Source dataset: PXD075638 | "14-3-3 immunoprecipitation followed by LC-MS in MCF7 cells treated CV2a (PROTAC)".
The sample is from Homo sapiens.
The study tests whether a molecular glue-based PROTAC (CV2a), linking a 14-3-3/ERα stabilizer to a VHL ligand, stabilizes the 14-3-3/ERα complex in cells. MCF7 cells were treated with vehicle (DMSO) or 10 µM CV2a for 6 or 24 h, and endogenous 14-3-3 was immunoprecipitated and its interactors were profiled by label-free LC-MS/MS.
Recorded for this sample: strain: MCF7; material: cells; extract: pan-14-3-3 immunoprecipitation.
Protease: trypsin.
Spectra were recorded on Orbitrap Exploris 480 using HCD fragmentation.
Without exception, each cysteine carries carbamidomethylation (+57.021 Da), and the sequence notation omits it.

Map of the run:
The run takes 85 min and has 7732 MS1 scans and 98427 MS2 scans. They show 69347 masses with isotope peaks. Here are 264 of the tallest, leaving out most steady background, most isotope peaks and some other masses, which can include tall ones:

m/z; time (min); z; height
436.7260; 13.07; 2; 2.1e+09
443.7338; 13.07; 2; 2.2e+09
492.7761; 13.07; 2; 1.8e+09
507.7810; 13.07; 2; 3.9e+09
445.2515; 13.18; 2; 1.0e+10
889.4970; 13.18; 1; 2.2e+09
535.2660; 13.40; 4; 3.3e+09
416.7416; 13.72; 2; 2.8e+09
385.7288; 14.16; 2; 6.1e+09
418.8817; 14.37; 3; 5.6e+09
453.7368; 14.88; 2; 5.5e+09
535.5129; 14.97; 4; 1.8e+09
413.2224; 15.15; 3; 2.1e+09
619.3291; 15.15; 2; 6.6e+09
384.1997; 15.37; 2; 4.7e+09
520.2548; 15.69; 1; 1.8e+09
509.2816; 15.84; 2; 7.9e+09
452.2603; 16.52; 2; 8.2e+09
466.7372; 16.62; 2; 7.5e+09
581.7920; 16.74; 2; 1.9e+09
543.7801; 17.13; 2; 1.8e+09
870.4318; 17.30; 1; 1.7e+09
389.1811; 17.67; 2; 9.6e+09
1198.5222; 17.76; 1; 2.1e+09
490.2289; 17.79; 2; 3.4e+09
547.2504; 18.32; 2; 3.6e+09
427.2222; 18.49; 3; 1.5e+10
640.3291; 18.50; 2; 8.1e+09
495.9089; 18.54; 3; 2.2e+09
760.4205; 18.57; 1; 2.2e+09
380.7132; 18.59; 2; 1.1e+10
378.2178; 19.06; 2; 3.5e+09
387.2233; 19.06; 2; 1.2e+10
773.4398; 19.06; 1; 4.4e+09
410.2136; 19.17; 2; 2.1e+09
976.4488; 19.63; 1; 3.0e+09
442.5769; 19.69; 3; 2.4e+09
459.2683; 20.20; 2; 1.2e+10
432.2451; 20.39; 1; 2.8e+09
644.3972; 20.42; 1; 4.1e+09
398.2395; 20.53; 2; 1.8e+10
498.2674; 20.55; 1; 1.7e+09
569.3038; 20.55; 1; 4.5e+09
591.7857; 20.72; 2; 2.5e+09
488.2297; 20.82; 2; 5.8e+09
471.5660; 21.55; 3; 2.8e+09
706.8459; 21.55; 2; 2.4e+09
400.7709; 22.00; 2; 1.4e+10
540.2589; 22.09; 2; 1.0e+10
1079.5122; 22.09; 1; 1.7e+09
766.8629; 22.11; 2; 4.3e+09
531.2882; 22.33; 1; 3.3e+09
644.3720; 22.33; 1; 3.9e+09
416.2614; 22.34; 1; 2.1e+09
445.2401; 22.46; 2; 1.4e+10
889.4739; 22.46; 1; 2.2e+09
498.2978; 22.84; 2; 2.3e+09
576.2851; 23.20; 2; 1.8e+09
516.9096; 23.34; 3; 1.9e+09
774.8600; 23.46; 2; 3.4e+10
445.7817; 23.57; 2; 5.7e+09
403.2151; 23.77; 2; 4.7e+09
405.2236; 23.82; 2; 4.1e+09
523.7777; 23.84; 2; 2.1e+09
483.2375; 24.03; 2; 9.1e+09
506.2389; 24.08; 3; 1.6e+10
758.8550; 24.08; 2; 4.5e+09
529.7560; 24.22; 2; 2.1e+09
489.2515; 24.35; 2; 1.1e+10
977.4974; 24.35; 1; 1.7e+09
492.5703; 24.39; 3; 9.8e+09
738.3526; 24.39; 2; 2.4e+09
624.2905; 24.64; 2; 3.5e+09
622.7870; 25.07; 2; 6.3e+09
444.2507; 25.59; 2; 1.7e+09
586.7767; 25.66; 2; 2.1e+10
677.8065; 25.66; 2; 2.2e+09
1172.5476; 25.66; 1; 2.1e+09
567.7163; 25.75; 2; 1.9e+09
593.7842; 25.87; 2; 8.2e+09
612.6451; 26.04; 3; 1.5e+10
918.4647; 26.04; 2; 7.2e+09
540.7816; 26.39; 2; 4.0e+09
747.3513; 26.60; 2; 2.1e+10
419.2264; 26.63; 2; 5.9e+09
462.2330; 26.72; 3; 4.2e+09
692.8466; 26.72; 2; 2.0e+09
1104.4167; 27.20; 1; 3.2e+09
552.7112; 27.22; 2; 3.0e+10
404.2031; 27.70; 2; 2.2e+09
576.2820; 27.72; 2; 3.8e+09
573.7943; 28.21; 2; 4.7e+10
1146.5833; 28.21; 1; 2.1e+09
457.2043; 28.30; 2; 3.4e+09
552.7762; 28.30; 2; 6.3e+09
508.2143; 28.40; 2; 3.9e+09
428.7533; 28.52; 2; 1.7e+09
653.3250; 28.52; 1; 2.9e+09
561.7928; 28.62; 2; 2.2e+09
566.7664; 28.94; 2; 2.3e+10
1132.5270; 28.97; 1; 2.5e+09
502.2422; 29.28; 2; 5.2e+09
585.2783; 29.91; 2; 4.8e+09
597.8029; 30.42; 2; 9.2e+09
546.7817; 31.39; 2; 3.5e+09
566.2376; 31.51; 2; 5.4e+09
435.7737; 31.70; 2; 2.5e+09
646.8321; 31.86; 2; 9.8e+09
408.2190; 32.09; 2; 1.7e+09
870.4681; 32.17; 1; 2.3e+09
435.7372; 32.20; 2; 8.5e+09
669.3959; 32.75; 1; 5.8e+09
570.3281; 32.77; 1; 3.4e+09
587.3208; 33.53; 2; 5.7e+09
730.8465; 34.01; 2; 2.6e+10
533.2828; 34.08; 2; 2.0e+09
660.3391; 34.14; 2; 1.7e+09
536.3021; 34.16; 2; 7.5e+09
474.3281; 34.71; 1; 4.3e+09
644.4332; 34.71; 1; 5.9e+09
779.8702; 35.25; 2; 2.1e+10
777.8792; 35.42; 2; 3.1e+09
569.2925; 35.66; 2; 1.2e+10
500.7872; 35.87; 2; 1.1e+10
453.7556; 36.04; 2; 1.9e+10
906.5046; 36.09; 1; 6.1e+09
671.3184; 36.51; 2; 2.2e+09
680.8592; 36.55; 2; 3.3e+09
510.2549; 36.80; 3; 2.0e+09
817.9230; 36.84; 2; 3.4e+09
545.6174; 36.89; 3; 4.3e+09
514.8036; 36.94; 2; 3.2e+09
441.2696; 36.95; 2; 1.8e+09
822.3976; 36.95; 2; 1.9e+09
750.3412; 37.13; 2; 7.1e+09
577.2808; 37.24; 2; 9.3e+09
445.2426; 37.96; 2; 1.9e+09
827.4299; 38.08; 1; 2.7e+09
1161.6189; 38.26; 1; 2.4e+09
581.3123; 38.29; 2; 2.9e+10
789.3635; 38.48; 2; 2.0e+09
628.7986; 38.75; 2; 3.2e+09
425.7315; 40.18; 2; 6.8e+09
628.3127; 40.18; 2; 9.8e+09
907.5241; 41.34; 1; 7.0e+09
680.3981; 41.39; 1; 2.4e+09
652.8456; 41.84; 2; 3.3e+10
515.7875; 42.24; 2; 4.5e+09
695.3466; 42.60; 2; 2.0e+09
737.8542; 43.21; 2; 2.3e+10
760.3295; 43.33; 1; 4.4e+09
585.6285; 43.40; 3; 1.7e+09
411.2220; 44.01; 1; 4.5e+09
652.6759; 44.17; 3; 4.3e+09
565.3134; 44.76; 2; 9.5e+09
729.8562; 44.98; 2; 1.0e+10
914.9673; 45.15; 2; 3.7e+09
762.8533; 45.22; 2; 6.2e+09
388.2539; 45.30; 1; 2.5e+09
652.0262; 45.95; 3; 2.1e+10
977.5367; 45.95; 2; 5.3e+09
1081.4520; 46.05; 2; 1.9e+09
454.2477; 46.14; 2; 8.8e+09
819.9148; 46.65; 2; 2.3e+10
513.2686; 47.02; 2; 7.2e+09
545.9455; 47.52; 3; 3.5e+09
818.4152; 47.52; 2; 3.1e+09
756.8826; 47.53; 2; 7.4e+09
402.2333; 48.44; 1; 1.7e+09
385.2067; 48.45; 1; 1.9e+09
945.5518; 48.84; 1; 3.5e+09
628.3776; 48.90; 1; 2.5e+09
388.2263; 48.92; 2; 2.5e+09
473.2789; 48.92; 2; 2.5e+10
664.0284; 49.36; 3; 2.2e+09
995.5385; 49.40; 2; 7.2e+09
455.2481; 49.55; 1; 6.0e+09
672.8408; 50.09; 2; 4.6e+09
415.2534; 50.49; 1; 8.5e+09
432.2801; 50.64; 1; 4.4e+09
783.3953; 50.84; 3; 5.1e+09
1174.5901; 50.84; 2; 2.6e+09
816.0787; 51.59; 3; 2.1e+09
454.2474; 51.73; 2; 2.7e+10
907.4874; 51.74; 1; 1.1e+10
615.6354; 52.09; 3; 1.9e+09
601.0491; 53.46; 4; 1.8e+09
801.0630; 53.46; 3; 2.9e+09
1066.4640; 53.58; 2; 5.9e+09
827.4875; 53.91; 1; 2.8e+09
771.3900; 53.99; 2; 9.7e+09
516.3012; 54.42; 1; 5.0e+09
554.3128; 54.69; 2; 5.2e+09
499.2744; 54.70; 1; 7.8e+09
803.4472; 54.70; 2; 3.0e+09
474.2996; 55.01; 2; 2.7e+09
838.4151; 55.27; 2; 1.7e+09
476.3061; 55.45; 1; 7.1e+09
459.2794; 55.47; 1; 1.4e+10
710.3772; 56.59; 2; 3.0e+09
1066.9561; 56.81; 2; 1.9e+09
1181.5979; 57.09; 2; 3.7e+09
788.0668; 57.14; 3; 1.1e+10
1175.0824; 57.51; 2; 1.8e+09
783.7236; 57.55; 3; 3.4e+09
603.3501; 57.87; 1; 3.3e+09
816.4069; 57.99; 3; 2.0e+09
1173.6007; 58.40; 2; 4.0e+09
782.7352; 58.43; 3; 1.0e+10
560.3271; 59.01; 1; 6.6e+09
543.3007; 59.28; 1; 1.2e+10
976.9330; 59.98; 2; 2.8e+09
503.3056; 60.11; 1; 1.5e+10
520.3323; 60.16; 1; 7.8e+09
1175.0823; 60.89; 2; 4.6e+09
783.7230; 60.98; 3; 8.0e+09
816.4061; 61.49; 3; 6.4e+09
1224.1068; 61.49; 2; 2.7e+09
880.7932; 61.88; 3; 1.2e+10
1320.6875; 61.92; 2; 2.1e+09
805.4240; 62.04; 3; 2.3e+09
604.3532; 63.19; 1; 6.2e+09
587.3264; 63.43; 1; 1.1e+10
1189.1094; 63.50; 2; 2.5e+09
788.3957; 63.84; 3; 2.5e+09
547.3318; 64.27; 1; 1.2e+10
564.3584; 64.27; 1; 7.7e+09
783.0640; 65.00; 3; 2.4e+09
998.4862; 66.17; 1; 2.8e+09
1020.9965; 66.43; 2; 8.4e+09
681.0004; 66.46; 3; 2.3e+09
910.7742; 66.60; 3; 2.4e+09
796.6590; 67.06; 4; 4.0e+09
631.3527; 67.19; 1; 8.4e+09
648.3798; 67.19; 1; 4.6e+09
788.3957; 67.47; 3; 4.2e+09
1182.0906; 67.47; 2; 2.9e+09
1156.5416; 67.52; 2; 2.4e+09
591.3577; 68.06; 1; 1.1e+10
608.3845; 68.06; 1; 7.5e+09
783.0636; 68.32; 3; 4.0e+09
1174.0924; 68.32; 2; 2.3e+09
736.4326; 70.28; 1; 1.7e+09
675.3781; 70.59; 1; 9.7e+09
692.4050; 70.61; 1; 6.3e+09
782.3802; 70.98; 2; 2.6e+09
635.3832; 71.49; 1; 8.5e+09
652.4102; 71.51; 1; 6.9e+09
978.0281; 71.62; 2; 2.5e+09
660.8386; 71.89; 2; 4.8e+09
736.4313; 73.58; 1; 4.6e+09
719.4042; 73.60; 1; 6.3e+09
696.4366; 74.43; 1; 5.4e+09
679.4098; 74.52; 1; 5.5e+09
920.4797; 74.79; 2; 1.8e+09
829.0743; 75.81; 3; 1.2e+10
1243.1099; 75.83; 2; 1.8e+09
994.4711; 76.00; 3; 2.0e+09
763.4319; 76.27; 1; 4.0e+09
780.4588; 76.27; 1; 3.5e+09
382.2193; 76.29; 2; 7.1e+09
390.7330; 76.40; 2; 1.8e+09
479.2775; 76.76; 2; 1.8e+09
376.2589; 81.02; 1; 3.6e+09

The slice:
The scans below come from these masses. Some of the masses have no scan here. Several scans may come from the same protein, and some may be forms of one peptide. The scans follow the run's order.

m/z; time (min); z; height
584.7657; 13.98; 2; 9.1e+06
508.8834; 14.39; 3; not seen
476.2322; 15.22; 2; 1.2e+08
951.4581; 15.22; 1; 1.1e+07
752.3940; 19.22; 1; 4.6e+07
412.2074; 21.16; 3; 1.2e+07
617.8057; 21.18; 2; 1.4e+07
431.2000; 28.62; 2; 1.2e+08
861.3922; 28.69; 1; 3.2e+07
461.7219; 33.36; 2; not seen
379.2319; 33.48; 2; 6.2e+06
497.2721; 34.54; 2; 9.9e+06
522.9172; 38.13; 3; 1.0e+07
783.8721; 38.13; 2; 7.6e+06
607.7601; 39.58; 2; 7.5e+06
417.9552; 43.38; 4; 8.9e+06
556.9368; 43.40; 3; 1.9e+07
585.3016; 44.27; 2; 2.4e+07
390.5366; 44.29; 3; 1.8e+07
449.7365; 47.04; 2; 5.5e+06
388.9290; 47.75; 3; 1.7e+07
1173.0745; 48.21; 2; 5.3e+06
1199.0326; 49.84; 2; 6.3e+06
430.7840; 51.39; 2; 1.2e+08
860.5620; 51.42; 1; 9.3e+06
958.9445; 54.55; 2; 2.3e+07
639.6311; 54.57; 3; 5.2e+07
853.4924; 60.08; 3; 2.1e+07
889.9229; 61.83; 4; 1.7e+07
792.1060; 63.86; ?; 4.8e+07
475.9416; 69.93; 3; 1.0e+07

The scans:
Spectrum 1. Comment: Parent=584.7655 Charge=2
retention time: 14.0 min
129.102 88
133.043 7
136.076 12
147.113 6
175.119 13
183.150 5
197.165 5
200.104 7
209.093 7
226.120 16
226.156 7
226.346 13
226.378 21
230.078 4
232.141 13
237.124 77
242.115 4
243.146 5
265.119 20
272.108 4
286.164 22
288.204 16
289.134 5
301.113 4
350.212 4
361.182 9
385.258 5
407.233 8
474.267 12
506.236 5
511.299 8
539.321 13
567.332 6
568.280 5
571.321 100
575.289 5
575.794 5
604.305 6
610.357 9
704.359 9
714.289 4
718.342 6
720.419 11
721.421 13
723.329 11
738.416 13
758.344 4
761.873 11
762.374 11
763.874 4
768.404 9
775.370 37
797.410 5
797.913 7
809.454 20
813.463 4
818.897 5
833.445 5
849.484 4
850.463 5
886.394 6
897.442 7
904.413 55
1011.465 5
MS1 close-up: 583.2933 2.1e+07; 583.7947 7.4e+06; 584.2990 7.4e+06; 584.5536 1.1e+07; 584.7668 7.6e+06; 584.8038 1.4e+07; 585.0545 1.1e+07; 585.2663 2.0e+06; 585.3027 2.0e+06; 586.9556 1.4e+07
Plausible peptides:
1. TYEGNSNDIR	99%
From: Drebrin-like protein (DBNL, Q9UJU6)
Peak labels: a2 at 237.124, y8 at 904.413, y7 at 775.370, b2 at 265.119, y2 at 288.204, y1 at 175.119, imm Y at 136.076, y6 at 718.342, y8-H2O at 886.394, y5 at 604.305, int(EGN) at 301.113, y7-NH3 at 758.344

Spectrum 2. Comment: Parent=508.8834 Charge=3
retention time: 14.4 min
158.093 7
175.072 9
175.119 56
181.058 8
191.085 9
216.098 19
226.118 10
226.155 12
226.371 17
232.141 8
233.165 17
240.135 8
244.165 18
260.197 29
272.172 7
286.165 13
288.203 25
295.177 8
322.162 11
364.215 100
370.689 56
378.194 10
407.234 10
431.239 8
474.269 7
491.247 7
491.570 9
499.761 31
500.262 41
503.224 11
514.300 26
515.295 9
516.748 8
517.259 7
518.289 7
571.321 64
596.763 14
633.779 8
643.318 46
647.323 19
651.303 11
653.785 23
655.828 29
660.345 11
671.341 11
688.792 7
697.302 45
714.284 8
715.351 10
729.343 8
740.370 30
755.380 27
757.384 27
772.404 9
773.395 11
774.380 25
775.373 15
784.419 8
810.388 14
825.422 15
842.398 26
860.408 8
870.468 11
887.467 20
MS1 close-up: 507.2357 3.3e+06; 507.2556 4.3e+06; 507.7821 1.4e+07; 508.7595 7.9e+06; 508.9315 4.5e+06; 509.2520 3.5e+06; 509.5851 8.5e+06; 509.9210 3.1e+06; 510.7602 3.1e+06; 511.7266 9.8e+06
Plausible peptides:
1. MSNCCEDISRPR	99%
From: Palmitoyltransferase ZDHHC21 (ZDHHC21, Q8IVQ6)
Peak labels: y1 at 175.119, y11^2 at 697.302, y10^2 at 653.785, y9^2 at 596.763, a2 at 191.085, y8^2 at 516.748, y2 at 272.172, y11-NH3^2 at 688.792, y1-NH3 at 158.093

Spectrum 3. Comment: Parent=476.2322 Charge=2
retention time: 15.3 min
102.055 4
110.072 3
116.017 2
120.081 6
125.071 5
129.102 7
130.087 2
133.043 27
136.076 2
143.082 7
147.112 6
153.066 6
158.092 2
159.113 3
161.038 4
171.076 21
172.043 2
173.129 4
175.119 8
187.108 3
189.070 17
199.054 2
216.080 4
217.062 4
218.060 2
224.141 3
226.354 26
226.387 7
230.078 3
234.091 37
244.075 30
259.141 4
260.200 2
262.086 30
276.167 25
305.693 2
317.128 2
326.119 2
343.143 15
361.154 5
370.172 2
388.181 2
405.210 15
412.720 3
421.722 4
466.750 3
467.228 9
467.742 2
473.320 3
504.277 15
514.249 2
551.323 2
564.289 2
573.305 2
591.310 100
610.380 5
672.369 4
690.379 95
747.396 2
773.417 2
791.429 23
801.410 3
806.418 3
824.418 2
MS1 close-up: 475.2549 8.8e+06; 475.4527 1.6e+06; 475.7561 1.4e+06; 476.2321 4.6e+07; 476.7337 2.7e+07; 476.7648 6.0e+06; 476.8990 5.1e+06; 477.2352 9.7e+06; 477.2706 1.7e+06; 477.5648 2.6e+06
Plausible peptides:
1. CTVSVETR	99%
From: Unconventional myosin-Id (MYO1D, O94832)
Peak labels: y5 at 591.310, y6 at 690.379, a2 at 234.091, b2-H2O at 244.075, b2 at 262.086, a1 at 133.043, y2 at 276.167, y7 at 791.429, y4 at 504.277, y3 at 405.210, b3-H2O at 343.143, prec-H2O^2 at 467.228, y1 at 175.119, b3 at 361.154, y2-NH3 at 259.141, y6-H2O at 672.369, imm E at 102.055, int(VS) at 187.108, int(VS-CO) at 159.113, y5-H2O at 573.305, y1-NH3 at 158.092, y7-H2O at 773.417, y3-NH3 at 388.181

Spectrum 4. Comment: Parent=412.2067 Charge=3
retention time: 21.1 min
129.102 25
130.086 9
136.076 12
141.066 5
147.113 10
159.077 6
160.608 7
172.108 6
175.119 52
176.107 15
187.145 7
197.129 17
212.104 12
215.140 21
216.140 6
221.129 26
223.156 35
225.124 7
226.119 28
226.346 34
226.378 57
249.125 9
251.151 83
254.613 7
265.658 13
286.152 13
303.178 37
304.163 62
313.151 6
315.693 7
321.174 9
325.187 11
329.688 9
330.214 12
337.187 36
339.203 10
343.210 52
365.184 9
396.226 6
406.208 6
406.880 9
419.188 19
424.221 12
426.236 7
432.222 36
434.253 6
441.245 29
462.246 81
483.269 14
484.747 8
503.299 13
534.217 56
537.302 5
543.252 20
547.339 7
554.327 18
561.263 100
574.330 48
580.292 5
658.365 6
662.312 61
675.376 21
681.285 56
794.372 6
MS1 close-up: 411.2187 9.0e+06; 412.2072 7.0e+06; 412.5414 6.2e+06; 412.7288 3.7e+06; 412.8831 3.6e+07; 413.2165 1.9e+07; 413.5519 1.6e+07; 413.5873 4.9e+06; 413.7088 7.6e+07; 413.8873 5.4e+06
Plausible peptides:
1. KSPQIFDDER	99%
From: Unconventional myosin-Id (MYO1D, O94832)
Peak labels: y2 at 304.163, y4 at 534.217, y5 at 681.285, y1 at 175.119, b4 at 441.245, b4^2 at 221.129, y3 at 419.188, b5 at 554.327, y2-H2O at 286.152, b4-NH3 at 424.221, int(PQI) at 339.203, int(SPQI) at 426.236, y6 at 794.372, int(SPQ) at 313.151, prec-H2O^3 at 406.208, b5-NH3 at 537.302

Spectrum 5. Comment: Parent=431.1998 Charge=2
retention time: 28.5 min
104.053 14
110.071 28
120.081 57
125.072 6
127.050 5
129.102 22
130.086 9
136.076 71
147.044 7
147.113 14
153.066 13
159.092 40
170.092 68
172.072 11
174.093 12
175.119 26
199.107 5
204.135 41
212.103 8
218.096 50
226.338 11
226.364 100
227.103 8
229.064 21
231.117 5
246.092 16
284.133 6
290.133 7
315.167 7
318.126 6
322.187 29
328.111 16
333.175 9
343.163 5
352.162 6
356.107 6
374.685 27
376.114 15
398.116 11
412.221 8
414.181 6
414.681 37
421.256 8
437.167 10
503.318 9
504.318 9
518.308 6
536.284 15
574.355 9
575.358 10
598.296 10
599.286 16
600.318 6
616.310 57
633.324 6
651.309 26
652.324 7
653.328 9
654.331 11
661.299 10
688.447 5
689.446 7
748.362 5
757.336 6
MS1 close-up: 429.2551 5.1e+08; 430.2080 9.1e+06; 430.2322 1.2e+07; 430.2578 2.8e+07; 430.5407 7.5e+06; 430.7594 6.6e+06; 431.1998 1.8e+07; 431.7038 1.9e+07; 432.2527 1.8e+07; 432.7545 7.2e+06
Plausible peptides:
1. NMWPEGK	95%
From: Unconventional myosin-Id (MYO1D, O94832)
Peak labels: y5 at 616.310, a2 at 218.096, y2 at 204.135, imm W at 159.092, y1-H2O at 129.102, b2-NH3 at 229.064, y5-NH3 at 599.286, b2 at 246.092, imm M at 104.053, y1 at 147.113, y5-H2O at 598.296, y1-NH3 at 130.086, y3 at 333.175, y4-H2O at 412.221, y3-H2O at 315.167

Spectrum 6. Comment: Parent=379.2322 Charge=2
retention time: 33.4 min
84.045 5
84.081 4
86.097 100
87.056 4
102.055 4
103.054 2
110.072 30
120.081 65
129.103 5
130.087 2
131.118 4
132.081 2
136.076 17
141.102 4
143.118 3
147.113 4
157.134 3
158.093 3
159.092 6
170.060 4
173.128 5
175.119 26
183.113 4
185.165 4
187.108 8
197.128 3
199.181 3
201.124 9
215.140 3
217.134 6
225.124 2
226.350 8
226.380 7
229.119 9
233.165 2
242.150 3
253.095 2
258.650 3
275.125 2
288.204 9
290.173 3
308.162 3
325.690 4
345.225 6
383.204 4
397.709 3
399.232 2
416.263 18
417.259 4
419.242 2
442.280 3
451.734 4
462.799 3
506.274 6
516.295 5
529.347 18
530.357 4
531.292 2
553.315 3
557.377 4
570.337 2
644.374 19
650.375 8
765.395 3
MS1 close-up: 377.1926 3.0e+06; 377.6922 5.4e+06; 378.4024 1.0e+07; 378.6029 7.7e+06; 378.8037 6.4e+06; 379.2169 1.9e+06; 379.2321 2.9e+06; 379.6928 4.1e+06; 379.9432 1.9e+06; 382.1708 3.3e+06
Plausible peptides:
1. LDIAAVR	85%
2. other	15%
From: DNA mismatch repair protein Msh2 (MSH2, P43246)
Peak labels: imm L/I at 86.097, y1 at 175.119, y6 at 644.374, y5 at 529.347, y4 at 416.263, b2 at 229.119, a2 at 201.124, y3 at 345.225, int(AAV) at 242.150, y1-NH3 at 158.093, y4-NH3 at 399.232

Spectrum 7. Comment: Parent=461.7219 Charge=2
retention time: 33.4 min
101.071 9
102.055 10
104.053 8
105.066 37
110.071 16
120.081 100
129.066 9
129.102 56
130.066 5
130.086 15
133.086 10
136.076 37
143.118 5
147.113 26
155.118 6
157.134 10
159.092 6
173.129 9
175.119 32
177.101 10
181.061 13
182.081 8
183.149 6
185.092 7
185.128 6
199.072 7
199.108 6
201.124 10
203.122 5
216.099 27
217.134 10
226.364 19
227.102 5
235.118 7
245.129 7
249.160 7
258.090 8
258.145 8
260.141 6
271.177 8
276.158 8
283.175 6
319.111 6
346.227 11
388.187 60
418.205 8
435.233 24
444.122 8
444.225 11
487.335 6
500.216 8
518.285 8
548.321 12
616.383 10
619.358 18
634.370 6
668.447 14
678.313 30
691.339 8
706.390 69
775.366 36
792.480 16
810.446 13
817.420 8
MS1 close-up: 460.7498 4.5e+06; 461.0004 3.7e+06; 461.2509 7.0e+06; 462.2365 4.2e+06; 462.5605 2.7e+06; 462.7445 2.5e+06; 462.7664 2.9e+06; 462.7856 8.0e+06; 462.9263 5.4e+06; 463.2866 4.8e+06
Plausible peptides:
1. FPCLEEK	99%
From: RNA cytidine acetyltransferase (NAT10, Q9H0A0)
Peak labels: imm F at 120.081, y6^2 at 388.187, y1-H2O at 129.102, y6 at 775.366, y5 at 678.313, y1 at 147.113, y1-NH3 at 130.086, a2 at 217.134, imm E at 102.055, y4 at 518.285, y2 at 276.158, int(PCLE) at 500.216, y2-H2O at 258.145, b2 at 245.129

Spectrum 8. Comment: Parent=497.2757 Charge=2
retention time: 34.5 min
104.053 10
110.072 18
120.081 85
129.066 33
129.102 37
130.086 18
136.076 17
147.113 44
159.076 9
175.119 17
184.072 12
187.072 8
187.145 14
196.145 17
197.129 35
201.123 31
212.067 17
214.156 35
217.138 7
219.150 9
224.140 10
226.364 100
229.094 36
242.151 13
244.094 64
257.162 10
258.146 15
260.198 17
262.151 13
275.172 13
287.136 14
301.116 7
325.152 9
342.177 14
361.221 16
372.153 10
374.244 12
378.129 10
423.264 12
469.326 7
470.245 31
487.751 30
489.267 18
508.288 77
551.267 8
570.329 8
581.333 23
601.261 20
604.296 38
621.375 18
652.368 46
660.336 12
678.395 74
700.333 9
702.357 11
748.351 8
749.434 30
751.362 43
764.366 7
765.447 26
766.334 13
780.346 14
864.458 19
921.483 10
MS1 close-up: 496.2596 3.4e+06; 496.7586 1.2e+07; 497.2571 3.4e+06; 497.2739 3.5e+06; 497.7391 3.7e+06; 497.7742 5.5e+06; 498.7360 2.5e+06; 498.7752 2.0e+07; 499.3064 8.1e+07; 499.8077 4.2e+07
Plausible peptides:
1. NNLASAYLK	90%
From: Kinesin light chain 3 (KLC3, Q6P597)
Peak labels: y6 at 652.368, y1 at 147.113, y1-H2O at 129.102, b2 at 229.094, y7 at 765.447, y5 at 581.333, y1-NH3 at 130.086, imm Y at 136.076, y2 at 260.198, b2-NH3 at 212.067, b3 at 342.177, y3 at 423.264, b3-NH3 at 325.152
Further peaks fit a co-eluting peptide: AGDAGIFVSR [z=2] - b2 at 129.066, y1 at 175.119, b3 at 244.094, y2 at 262.151, y3 at 361.221, b5 at 372.153, y4 at 508.288, y5 at 621.375, y6 at 678.395, y7 at 749.434, y8 at 864.458, y9 at 921.483

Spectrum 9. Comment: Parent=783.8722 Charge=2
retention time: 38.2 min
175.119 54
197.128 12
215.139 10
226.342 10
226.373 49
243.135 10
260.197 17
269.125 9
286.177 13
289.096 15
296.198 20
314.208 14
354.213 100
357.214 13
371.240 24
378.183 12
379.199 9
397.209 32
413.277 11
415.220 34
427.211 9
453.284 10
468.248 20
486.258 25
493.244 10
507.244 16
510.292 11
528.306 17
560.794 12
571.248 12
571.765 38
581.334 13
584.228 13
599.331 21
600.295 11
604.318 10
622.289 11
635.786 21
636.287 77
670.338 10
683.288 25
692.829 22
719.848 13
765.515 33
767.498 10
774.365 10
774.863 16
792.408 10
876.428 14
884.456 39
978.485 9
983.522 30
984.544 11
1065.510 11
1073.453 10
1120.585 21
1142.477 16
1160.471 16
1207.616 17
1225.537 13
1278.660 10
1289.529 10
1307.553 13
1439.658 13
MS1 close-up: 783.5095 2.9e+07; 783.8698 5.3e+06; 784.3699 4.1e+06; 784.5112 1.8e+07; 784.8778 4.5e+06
Plausible peptides:
1. GACASHVSTMASFLK	99%
From: Drebrin-like protein (DBNL, Q9UJU6)
Peak labels: y8 at 884.456, y9 at 983.522, b7 at 683.288, y10 at 1120.585, y11 at 1207.616, y2 at 260.197, b12-H2O at 1142.477, b12 at 1160.471, prec-H2O^2 at 774.863, b3 at 289.096, b6 at 584.228, b13 at 1307.553, y13^2 at 719.848, y10^2 at 560.794, b13-H2O at 1289.529, y12 at 1278.660, b11 at 1073.453, y11^2 at 604.318

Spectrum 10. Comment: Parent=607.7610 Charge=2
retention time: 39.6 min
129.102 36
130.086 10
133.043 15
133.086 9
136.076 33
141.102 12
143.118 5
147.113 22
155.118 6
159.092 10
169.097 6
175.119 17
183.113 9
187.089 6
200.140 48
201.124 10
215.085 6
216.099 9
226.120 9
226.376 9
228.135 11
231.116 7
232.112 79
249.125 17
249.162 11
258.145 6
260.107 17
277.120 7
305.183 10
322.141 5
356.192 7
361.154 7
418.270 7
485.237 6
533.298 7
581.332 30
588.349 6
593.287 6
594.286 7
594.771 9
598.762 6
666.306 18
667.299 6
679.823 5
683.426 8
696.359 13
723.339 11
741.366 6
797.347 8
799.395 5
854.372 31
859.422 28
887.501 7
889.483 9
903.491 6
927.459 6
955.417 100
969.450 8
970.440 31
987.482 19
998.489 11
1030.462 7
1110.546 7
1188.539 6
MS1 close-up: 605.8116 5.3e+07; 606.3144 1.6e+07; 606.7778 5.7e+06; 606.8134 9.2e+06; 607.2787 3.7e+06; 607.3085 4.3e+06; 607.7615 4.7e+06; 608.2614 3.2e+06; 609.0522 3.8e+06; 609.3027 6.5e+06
Plausible peptides:
1. CVTGMSCLMR	99%
From: Ceramide glucosyltransferase (UGCG, Q16739)
Peak labels: y8 at 955.417, a2 at 232.112, y7 at 854.372, y5 at 666.306, y1 at 175.119, b2 at 260.107, a1 at 133.043, y6 at 797.347, b3 at 361.154, int(VTG) at 258.145, prec-H2O^2 at 598.762

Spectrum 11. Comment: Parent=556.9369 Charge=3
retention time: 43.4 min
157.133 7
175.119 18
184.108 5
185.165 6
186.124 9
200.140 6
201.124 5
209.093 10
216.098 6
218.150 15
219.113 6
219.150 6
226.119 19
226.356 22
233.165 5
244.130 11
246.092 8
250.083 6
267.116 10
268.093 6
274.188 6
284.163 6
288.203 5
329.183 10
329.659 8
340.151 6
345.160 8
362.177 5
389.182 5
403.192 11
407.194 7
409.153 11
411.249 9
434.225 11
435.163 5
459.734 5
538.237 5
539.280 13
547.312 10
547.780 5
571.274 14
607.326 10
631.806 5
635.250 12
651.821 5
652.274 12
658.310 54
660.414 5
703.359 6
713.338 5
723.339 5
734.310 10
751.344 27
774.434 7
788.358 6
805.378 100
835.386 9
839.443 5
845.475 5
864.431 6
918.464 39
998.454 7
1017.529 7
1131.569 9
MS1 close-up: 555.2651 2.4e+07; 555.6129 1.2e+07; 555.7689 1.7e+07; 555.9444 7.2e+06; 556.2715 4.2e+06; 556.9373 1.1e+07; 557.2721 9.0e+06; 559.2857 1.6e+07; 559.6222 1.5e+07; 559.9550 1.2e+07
Plausible peptides:
1. DKYMNVLFSCHVR	99%
From: Unconventional myosin-Id (MYO1D, O94832)
Peak labels: y6 at 805.378, y5 at 658.310, y7 at 918.464, b6 at 751.344, b2-H2O at 226.119, y1 at 175.119, y4 at 571.274, b5 at 652.274, b5-NH3 at 635.250, b2 at 244.130, int(YMN) at 409.153, y6^2 at 403.192, y9 at 1131.569, y3 at 411.249, y5^2 at 329.659, int(MNV) at 345.160, int(MN) at 246.092, y8 at 1017.529, b3 at 407.194, y6-NH3 at 788.358, b7 at 864.431, y2 at 274.188, b4 at 538.237, y11^2 at 713.338, b3-H2O at 389.182, y10^2 at 631.806, y7^2 at 459.734

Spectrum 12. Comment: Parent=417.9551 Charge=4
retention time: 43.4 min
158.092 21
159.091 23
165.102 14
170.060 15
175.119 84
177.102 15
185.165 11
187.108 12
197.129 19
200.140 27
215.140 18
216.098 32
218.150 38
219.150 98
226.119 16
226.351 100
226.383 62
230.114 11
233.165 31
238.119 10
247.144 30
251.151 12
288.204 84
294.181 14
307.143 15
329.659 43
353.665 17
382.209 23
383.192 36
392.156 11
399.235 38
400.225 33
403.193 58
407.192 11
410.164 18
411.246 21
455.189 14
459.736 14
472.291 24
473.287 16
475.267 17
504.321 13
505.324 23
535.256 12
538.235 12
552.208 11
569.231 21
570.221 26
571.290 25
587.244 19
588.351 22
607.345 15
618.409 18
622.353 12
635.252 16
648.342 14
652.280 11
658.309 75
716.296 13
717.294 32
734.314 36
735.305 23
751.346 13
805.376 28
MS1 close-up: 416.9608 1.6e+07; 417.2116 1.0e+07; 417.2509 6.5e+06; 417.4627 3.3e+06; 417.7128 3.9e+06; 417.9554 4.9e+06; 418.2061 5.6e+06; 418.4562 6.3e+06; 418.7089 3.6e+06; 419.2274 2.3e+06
The same neutral mass as scan 11, in a different charge state and at about the same time. The peaks in common include that scan's b6, y1, y3, y5, y5^2, y6, y6^2 and y7^2.
Plausible peptides:
1. DKYMNVLFSCHVR	99%
From: Unconventional myosin-Id (MYO1D, O94832)
Peak labels: y1 at 175.119, y5 at 658.309, y6^2 at 403.193, y5^2 at 329.659, b6-NH3 at 734.314, y6 at 805.376, y3 at 411.246, y1-NH3 at 158.092, b5-NH3 at 635.252, b2-H2O at 226.119, y7^2 at 459.736, b6 at 751.346, b4 at 538.235, b3 at 407.192, b5 at 652.280

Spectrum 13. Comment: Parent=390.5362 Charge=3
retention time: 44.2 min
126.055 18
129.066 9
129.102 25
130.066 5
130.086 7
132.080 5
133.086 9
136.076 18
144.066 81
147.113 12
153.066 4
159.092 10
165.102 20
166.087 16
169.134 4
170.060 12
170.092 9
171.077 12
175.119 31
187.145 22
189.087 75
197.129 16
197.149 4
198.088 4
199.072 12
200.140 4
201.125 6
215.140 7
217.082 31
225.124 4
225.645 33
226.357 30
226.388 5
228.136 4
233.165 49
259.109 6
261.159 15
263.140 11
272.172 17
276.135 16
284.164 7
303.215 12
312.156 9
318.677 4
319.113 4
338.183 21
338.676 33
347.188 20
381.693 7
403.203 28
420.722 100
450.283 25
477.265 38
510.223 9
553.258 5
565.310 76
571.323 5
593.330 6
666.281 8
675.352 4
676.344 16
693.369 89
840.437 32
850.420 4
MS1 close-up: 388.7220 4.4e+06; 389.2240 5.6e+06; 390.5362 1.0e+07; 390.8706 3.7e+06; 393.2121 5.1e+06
Plausible peptides:
1. DTLFQDFKR	99%
From: Unconventional myosin-Id (MYO1D, O94832)
Peak labels: y6^2 at 420.722, y5 at 693.369, y4 at 565.310, a2 at 189.087, int(LF-CO) at 233.165, y7^2 at 477.265, y5-NH3^2 at 338.676, y3^2 at 225.645, y6 at 840.437, y1 at 175.119, b2 at 217.082, y3 at 450.283, int(TL-CO) at 187.145, y5-H2O^2 at 338.183, y5^2 at 347.188, int(FQ) at 276.135, y5-NH3 at 676.344, int(TL-H2O) at 197.129, int(LF) at 261.159, y2 at 303.215, b2-H2O at 199.072, b3-H2O at 312.156, int(TL) at 215.140, y5-H2O at 675.352

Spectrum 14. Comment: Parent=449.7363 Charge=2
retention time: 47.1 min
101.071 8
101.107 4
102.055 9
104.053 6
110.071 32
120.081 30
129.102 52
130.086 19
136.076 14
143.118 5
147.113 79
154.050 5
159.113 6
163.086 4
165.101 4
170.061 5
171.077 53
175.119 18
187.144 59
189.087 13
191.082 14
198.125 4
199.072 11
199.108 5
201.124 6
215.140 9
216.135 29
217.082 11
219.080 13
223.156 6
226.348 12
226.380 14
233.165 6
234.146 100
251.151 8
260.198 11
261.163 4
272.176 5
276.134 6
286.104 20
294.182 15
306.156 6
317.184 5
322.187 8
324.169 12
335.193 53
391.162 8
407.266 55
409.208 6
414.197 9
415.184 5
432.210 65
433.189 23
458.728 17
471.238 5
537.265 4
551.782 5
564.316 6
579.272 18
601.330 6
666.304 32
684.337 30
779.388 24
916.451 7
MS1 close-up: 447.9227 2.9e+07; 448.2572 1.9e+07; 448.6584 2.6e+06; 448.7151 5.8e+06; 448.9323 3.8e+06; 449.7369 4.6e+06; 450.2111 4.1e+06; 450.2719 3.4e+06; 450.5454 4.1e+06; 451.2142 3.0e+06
Plausible peptides:
1. TLFQDFK	99%
From: Unconventional myosin-Id (MYO1D, O94832)
Peak labels: y1 at 147.113, a2 at 187.144, y1-H2O at 129.102, y5 at 684.337, imm F at 120.081, y1-NH3 at 130.086, y2 at 294.182, b2 at 215.140, imm Q at 101.071, int(FQD) at 391.162, y3 at 409.208, y4 at 537.265, imm K at 101.107

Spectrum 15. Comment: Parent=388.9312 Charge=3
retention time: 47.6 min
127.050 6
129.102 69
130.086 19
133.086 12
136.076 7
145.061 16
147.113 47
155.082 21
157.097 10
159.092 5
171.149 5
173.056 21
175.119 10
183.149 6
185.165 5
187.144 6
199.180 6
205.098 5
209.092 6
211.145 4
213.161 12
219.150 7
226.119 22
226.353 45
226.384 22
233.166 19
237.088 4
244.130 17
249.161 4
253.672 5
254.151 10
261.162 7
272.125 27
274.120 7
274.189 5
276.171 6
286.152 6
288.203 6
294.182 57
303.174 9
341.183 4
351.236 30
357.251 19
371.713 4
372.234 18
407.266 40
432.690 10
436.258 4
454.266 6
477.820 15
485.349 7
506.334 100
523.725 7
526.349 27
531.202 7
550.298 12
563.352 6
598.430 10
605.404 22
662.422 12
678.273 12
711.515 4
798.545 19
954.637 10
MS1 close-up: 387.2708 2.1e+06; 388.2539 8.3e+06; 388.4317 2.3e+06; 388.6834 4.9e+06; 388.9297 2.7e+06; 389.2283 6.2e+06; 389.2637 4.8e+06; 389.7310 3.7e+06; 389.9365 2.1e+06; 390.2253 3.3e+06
Plausible peptides:
1. LPGVSLLKPLK	90%
From: Ceramide glucosyltransferase (UGCG, Q16739)
Peak labels: y1-H2O at 129.102, y1 at 147.113, y10^3 at 351.236, y10^2 at 526.349, int(GVS-H2O) at 226.119, y1-NH3 at 130.086, y7 at 798.545, y3 at 357.251, int(GVS) at 244.130, y9^2 at 477.820, b7-H2O at 662.422, y5 at 598.430, int(PGV) at 254.151, y9 at 954.637, y4 at 485.349, b5 at 454.266, a2 at 183.149, b2 at 211.145, y6 at 711.515, b5-H2O at 436.258, int(PGVS) at 341.183
Further peaks fit a co-eluting peptide: DGVVLFK [z=2] - b2 at 173.056, b3 at 272.125, y2 at 294.182, y3 at 407.266, y4 at 506.334, y5 at 605.404

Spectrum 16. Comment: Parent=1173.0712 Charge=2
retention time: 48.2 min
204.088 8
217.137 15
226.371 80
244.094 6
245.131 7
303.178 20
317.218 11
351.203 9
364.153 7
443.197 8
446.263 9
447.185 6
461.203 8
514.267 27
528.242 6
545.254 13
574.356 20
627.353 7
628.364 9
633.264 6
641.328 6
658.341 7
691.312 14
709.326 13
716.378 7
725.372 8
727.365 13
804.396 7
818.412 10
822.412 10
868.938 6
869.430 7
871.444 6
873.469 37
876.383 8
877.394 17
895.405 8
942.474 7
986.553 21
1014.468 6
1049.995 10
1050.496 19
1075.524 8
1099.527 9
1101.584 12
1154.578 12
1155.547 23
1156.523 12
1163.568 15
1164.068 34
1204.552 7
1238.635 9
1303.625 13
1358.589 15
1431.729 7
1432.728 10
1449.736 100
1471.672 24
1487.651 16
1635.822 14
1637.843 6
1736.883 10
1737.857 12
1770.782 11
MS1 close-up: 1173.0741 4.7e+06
Plausible peptides:
1. MISEFTWPNHDLPSDKEAVK isolated at M+1	99%
From: Unconventional myosin-Id (MYO1D, O94832)
Peak labels: y13 at 1449.736, y8 at 873.469, prec-NH3^2 at 1164.068, b12 at 1471.672, y9 at 986.553, y5 at 574.356, y18^2 at 1050.496, b7-H2O at 877.394, a2 at 217.137, prec-H2O^2 at 1163.568, b11 at 1358.589, b6-H2O at 691.312, y14 at 1635.822, b6 at 709.326, y10 at 1101.584, y3 at 317.218, b15 at 1770.782, b18^2 at 1049.995, y13-NH3 at 1432.728, y14^2 at 818.412, y15 at 1736.883, y4 at 446.263, b19^2 at 1099.527, y11 at 1238.635, y13^2 at 725.372, b7 at 895.405, b4-H2O at 443.197, b4 at 461.203, b2 at 245.131, y13-H2O at 1431.729, y16^2 at 942.474, int(SEF) at 364.153, b17^2 at 1014.468, y15^2 at 868.938

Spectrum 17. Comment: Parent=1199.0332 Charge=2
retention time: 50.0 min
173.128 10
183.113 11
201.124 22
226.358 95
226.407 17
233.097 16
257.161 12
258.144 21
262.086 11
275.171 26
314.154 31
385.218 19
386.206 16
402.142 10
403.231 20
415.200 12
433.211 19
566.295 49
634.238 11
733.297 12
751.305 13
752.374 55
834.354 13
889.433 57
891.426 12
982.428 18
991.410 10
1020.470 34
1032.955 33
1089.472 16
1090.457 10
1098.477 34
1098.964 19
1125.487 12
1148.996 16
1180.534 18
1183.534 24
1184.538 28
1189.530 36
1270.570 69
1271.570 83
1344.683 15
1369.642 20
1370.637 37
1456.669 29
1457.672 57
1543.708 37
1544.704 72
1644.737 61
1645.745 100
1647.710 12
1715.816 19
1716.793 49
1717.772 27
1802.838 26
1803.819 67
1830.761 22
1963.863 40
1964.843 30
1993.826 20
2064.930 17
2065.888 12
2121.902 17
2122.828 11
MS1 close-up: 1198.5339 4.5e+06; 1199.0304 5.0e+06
Plausible peptides:
1. VTM(ox)TCSASSSVSYMHWYQQK	85%
2. other	15%
Peak labels: y9 M+1 at 1271.570, y9 at 1270.570, y6 at 889.433, y5 at 752.374, y4 at 566.295, y12 at 1543.708, y7 at 1020.470, y11 at 1456.669, y8 M+1 at 1184.538, y2 at 275.171, y8 at 1183.534, b2 at 201.124, y2-NH3 at 258.144, y3 at 403.231, y10 at 1369.642, y18^2 at 1098.964, y3-H2O at 385.218, y3-NH3 at 386.206, y2-H2O at 257.161, b2-H2O at 183.113, a2 at 173.128, y18-NH3^2 at 1090.457

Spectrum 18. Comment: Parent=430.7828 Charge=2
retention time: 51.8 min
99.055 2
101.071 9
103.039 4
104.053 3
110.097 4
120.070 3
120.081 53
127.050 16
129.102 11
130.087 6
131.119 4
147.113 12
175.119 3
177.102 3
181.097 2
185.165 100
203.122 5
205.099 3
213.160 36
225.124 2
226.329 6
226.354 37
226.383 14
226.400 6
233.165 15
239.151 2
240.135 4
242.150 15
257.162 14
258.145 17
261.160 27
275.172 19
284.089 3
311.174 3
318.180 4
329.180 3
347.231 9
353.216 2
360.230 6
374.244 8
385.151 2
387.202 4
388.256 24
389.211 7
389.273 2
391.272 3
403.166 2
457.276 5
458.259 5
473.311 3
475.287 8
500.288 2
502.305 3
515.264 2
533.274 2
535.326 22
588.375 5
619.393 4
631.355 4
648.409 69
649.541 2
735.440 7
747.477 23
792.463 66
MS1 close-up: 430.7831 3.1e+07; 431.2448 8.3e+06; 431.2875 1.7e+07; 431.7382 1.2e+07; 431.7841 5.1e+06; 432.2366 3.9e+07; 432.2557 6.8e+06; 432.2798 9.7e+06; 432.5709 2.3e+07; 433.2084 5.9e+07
Plausible peptides:
1. IVLFLQK	99%
From: Unconventional myosin-Id (MYO1D, O94832)
Peak labels: a2 at 185.165, y5 at 648.409, imm F at 120.081, b2 at 213.160, int(LF) at 261.160, y3 at 388.256, y6 at 747.477, y4 at 535.326, y2 at 275.172, y2-NH3 at 258.145, int(LF-CO) at 233.165, int(LQ) at 242.150, y2-H2O at 257.162, y1 at 147.113, y1-H2O at 129.102, imm Q at 101.071, y6^2 at 374.244, int(VLF) at 360.230, y1-NH3 at 130.087, int(LFLQ) at 502.305, b4 at 473.311

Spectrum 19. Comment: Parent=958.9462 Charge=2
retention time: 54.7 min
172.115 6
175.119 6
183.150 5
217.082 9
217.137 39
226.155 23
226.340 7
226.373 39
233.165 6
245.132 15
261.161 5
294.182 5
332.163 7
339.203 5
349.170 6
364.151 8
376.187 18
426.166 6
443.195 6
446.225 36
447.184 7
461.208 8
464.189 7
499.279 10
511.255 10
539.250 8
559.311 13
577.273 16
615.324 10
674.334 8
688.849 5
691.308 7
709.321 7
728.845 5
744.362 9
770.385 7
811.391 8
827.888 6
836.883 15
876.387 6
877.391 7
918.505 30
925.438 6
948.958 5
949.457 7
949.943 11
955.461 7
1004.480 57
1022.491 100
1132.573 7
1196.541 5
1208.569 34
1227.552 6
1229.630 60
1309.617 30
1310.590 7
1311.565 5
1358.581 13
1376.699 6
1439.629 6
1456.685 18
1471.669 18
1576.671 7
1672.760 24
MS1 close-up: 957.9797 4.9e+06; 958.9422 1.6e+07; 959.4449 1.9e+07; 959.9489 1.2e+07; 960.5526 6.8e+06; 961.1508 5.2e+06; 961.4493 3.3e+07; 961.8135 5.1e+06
Plausible peptides:
1. MISEFTWPNHDLPSDK	99%
From: Unconventional myosin-Id (MYO1D, O94832)
Peak labels: y9 at 1022.491, y9-H2O at 1004.480, a2 at 217.137, y4 at 446.225, y10 at 1208.569, y11 at 1309.617, y14 at 1672.760, b12 at 1471.669, y12 at 1456.685, int(PNHDL) at 577.273, y14^2 at 836.883, b2 at 245.132, y5 at 559.311, b11 at 1358.581, prec-H2O^2 at 949.943, int(SE) at 217.082, y7 at 811.391, int(SEF) at 364.151, y6 at 674.334, b4 at 461.208, int(PNHD) at 464.189, b7-H2O at 877.391, b6-H2O at 691.308, b3 at 332.163, b6 at 709.321, y8 at 925.438, y3 at 349.170, b4-H2O at 443.195, y12^2 at 728.845

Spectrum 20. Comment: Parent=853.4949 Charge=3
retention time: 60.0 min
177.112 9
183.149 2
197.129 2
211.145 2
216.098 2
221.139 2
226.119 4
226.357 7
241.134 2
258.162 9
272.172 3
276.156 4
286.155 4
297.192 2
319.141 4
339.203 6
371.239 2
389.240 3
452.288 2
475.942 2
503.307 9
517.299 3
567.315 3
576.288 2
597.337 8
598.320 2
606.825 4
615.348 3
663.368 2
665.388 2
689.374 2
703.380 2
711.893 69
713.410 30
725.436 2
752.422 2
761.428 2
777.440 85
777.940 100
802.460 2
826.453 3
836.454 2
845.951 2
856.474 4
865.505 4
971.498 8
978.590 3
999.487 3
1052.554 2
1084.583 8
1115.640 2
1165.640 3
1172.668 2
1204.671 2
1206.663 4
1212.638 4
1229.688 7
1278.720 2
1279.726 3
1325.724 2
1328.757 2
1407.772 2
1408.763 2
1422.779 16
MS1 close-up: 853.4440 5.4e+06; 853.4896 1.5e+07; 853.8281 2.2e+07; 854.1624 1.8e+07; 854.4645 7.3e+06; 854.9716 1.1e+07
Plausible peptides:
1. WKVGIPSDPLVSIGALISKAHLEK	30%
2. TVGPPTPAARIPAVTLAVTSVAGSPAR isolated at M+1	15%
3. other	55%
Another sequence also explains some of the peaks.
Peak labels under the best match: y5 at 597.337, y2 at 276.156, b17-NH3^2 at 865.505, b12 at 1279.726, y3 at 389.240, y6 at 725.436, b15-NH3^2 at 752.422

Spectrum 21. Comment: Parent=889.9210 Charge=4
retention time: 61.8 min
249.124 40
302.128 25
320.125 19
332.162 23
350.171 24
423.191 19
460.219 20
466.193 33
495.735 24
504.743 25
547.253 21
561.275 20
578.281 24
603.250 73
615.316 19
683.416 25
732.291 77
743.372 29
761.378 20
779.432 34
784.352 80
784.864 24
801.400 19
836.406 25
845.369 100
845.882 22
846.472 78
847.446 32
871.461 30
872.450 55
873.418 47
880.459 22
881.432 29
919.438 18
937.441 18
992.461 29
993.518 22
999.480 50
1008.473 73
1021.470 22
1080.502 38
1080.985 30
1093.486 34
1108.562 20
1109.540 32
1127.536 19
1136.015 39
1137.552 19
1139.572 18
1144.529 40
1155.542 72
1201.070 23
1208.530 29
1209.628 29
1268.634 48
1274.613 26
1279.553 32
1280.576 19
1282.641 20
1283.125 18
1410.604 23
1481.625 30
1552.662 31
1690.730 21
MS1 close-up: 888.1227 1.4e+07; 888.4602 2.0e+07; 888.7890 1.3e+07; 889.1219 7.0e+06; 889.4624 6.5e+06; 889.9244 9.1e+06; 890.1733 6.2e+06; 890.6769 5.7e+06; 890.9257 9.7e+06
Plausible peptides:
1. SAEPRPELGPGQETGTN(deam)SRGRSPSPIGVGSEMCR isolated at M+2	30%
2. SAEPRPELGPGQETGTNSRGRSPSPIGVGSEMCR isolated at M+3	15%
3. SAEPRPELGPGQ(deam)ETGTNSRGRSPSPIGVGSEMCR isolated at M+2	10%
4. other	45%
Deamidation and a 13C precursor both add about 1 Da.
From: Microtubule cross-linking factor 1 (MTCL1, Q9Y4B5), if the peptide is right
Peak labels under the best match: y9 at 1008.473, y25^3 at 873.418, y3 at 466.193, y9^2 at 504.743, y9-H2O^2 at 495.735, b8 at 880.459, b33^3 at 1127.536

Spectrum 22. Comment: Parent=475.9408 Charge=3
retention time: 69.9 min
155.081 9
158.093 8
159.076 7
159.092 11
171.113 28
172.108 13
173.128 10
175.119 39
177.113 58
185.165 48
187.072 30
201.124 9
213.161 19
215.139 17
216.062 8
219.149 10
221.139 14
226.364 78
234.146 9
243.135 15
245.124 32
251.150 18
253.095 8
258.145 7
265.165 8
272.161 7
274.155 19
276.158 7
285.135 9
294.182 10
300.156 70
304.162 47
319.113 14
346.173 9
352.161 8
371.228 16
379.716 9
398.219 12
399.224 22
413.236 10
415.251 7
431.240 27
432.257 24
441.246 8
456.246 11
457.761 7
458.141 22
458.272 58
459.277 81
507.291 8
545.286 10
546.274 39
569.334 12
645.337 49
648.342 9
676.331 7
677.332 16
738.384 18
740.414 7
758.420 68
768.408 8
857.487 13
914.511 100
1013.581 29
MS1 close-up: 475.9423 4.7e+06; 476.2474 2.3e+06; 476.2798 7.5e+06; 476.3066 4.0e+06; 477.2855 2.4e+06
Plausible peptides:
1. IGELVGVLVN(deam)HFK	98%
From: Unconventional myosin-Id (MYO1D, O94832)
Peak labels: y8 at 914.511, b3 at 300.156, y6 at 758.420, y5 at 645.337, y4 at 546.274, y9 at 1013.581, b2 at 171.113, y3 at 431.240, int(GELV) at 399.224, y7 at 857.487, b6 at 569.334, y2 at 294.182, b4 at 413.236, y6^2 at 379.716, int(VN(deam)H) at 352.161, y9^2 at 507.291, a3 at 272.161, y8^2 at 457.761

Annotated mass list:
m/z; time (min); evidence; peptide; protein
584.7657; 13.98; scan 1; TYEGNSNDIR; DBNL
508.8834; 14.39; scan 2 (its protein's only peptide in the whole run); MSNCCEDISRPR; ZDHHC21 (rests on one peptide)
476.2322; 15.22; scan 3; CTVSVETR; MYO1D
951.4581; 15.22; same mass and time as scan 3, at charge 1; CTVSVETR; MYO1D
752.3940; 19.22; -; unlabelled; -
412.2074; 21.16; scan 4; KSPQIFDDER; MYO1D
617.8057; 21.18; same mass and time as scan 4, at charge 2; KSPQIFDDER; MYO1D
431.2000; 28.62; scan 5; NMWPEGK; MYO1D
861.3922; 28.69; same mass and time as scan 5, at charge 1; NMWPEGK; MYO1D
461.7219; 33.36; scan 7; FPCLEEK; NAT10
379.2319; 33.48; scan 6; LDIAAVR; MSH2
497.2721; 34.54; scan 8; NNLASAYLK; KLC3
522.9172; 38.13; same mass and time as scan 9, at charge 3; GACASHVSTMASFLK; DBNL
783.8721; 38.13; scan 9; GACASHVSTMASFLK; DBNL
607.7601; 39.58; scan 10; CVTGMSCLMR; UGCG
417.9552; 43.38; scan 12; DKYMNVLFSCHVR; MYO1D
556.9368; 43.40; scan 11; DKYMNVLFSCHVR; MYO1D
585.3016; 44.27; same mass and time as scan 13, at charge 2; DTLFQDFKR; MYO1D
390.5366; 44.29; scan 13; DTLFQDFKR; MYO1D
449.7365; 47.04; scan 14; TLFQDFK; MYO1D
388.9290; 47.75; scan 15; LPGVSLLKPLK; UGCG
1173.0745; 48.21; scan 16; MISEFTWPNHDLPSDKEAVK isolated at M+1; MYO1D
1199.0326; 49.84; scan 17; VTM(ox)TCSASSSVSYMHWYQQK; -
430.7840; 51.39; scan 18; IVLFLQK; MYO1D
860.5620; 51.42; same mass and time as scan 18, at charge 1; IVLFLQK; MYO1D
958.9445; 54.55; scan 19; MISEFTWPNHDLPSDK; MYO1D
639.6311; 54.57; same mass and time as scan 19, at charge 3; MISEFTWPNHDLPSDK; MYO1D
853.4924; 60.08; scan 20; WKVGIPSDPLVSIGALISKAHLEK (only a guess); -
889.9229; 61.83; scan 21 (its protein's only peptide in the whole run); SAEPRPELGPGQETGTN(deam)SRGRSPSPIGVGSEMCR isolated at M+2 (only a guess); MTCL1, if the peptide is right (rests on one peptide)
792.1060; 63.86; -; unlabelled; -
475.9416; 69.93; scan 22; IGELVGVLVN(deam)HFK; MYO1D

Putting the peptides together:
- Scans 1 and 9: 2 peptides of Drebrin-like protein (DBNL, Q9UJU6). These scans cover residues 32-41 and 95-109 of its 430 residues.
- Scans 3, 4, 5, 11, 12, 13, 14, 16, 18, 19 and 22: 10 peptides of Unconventional myosin-Id (MYO1D, O94832). These scans cover residues 525-533, 545-551, 596-605, 641-660, 701-707, 852-864, 942-954 and 977-984 of its 1006 residues.
- Scans 10 and 15: 2 peptides of Ceramide glucosyltransferase (UGCG, Q16739). These scans cover residues 50-60 and 207-216 of its 394 residues.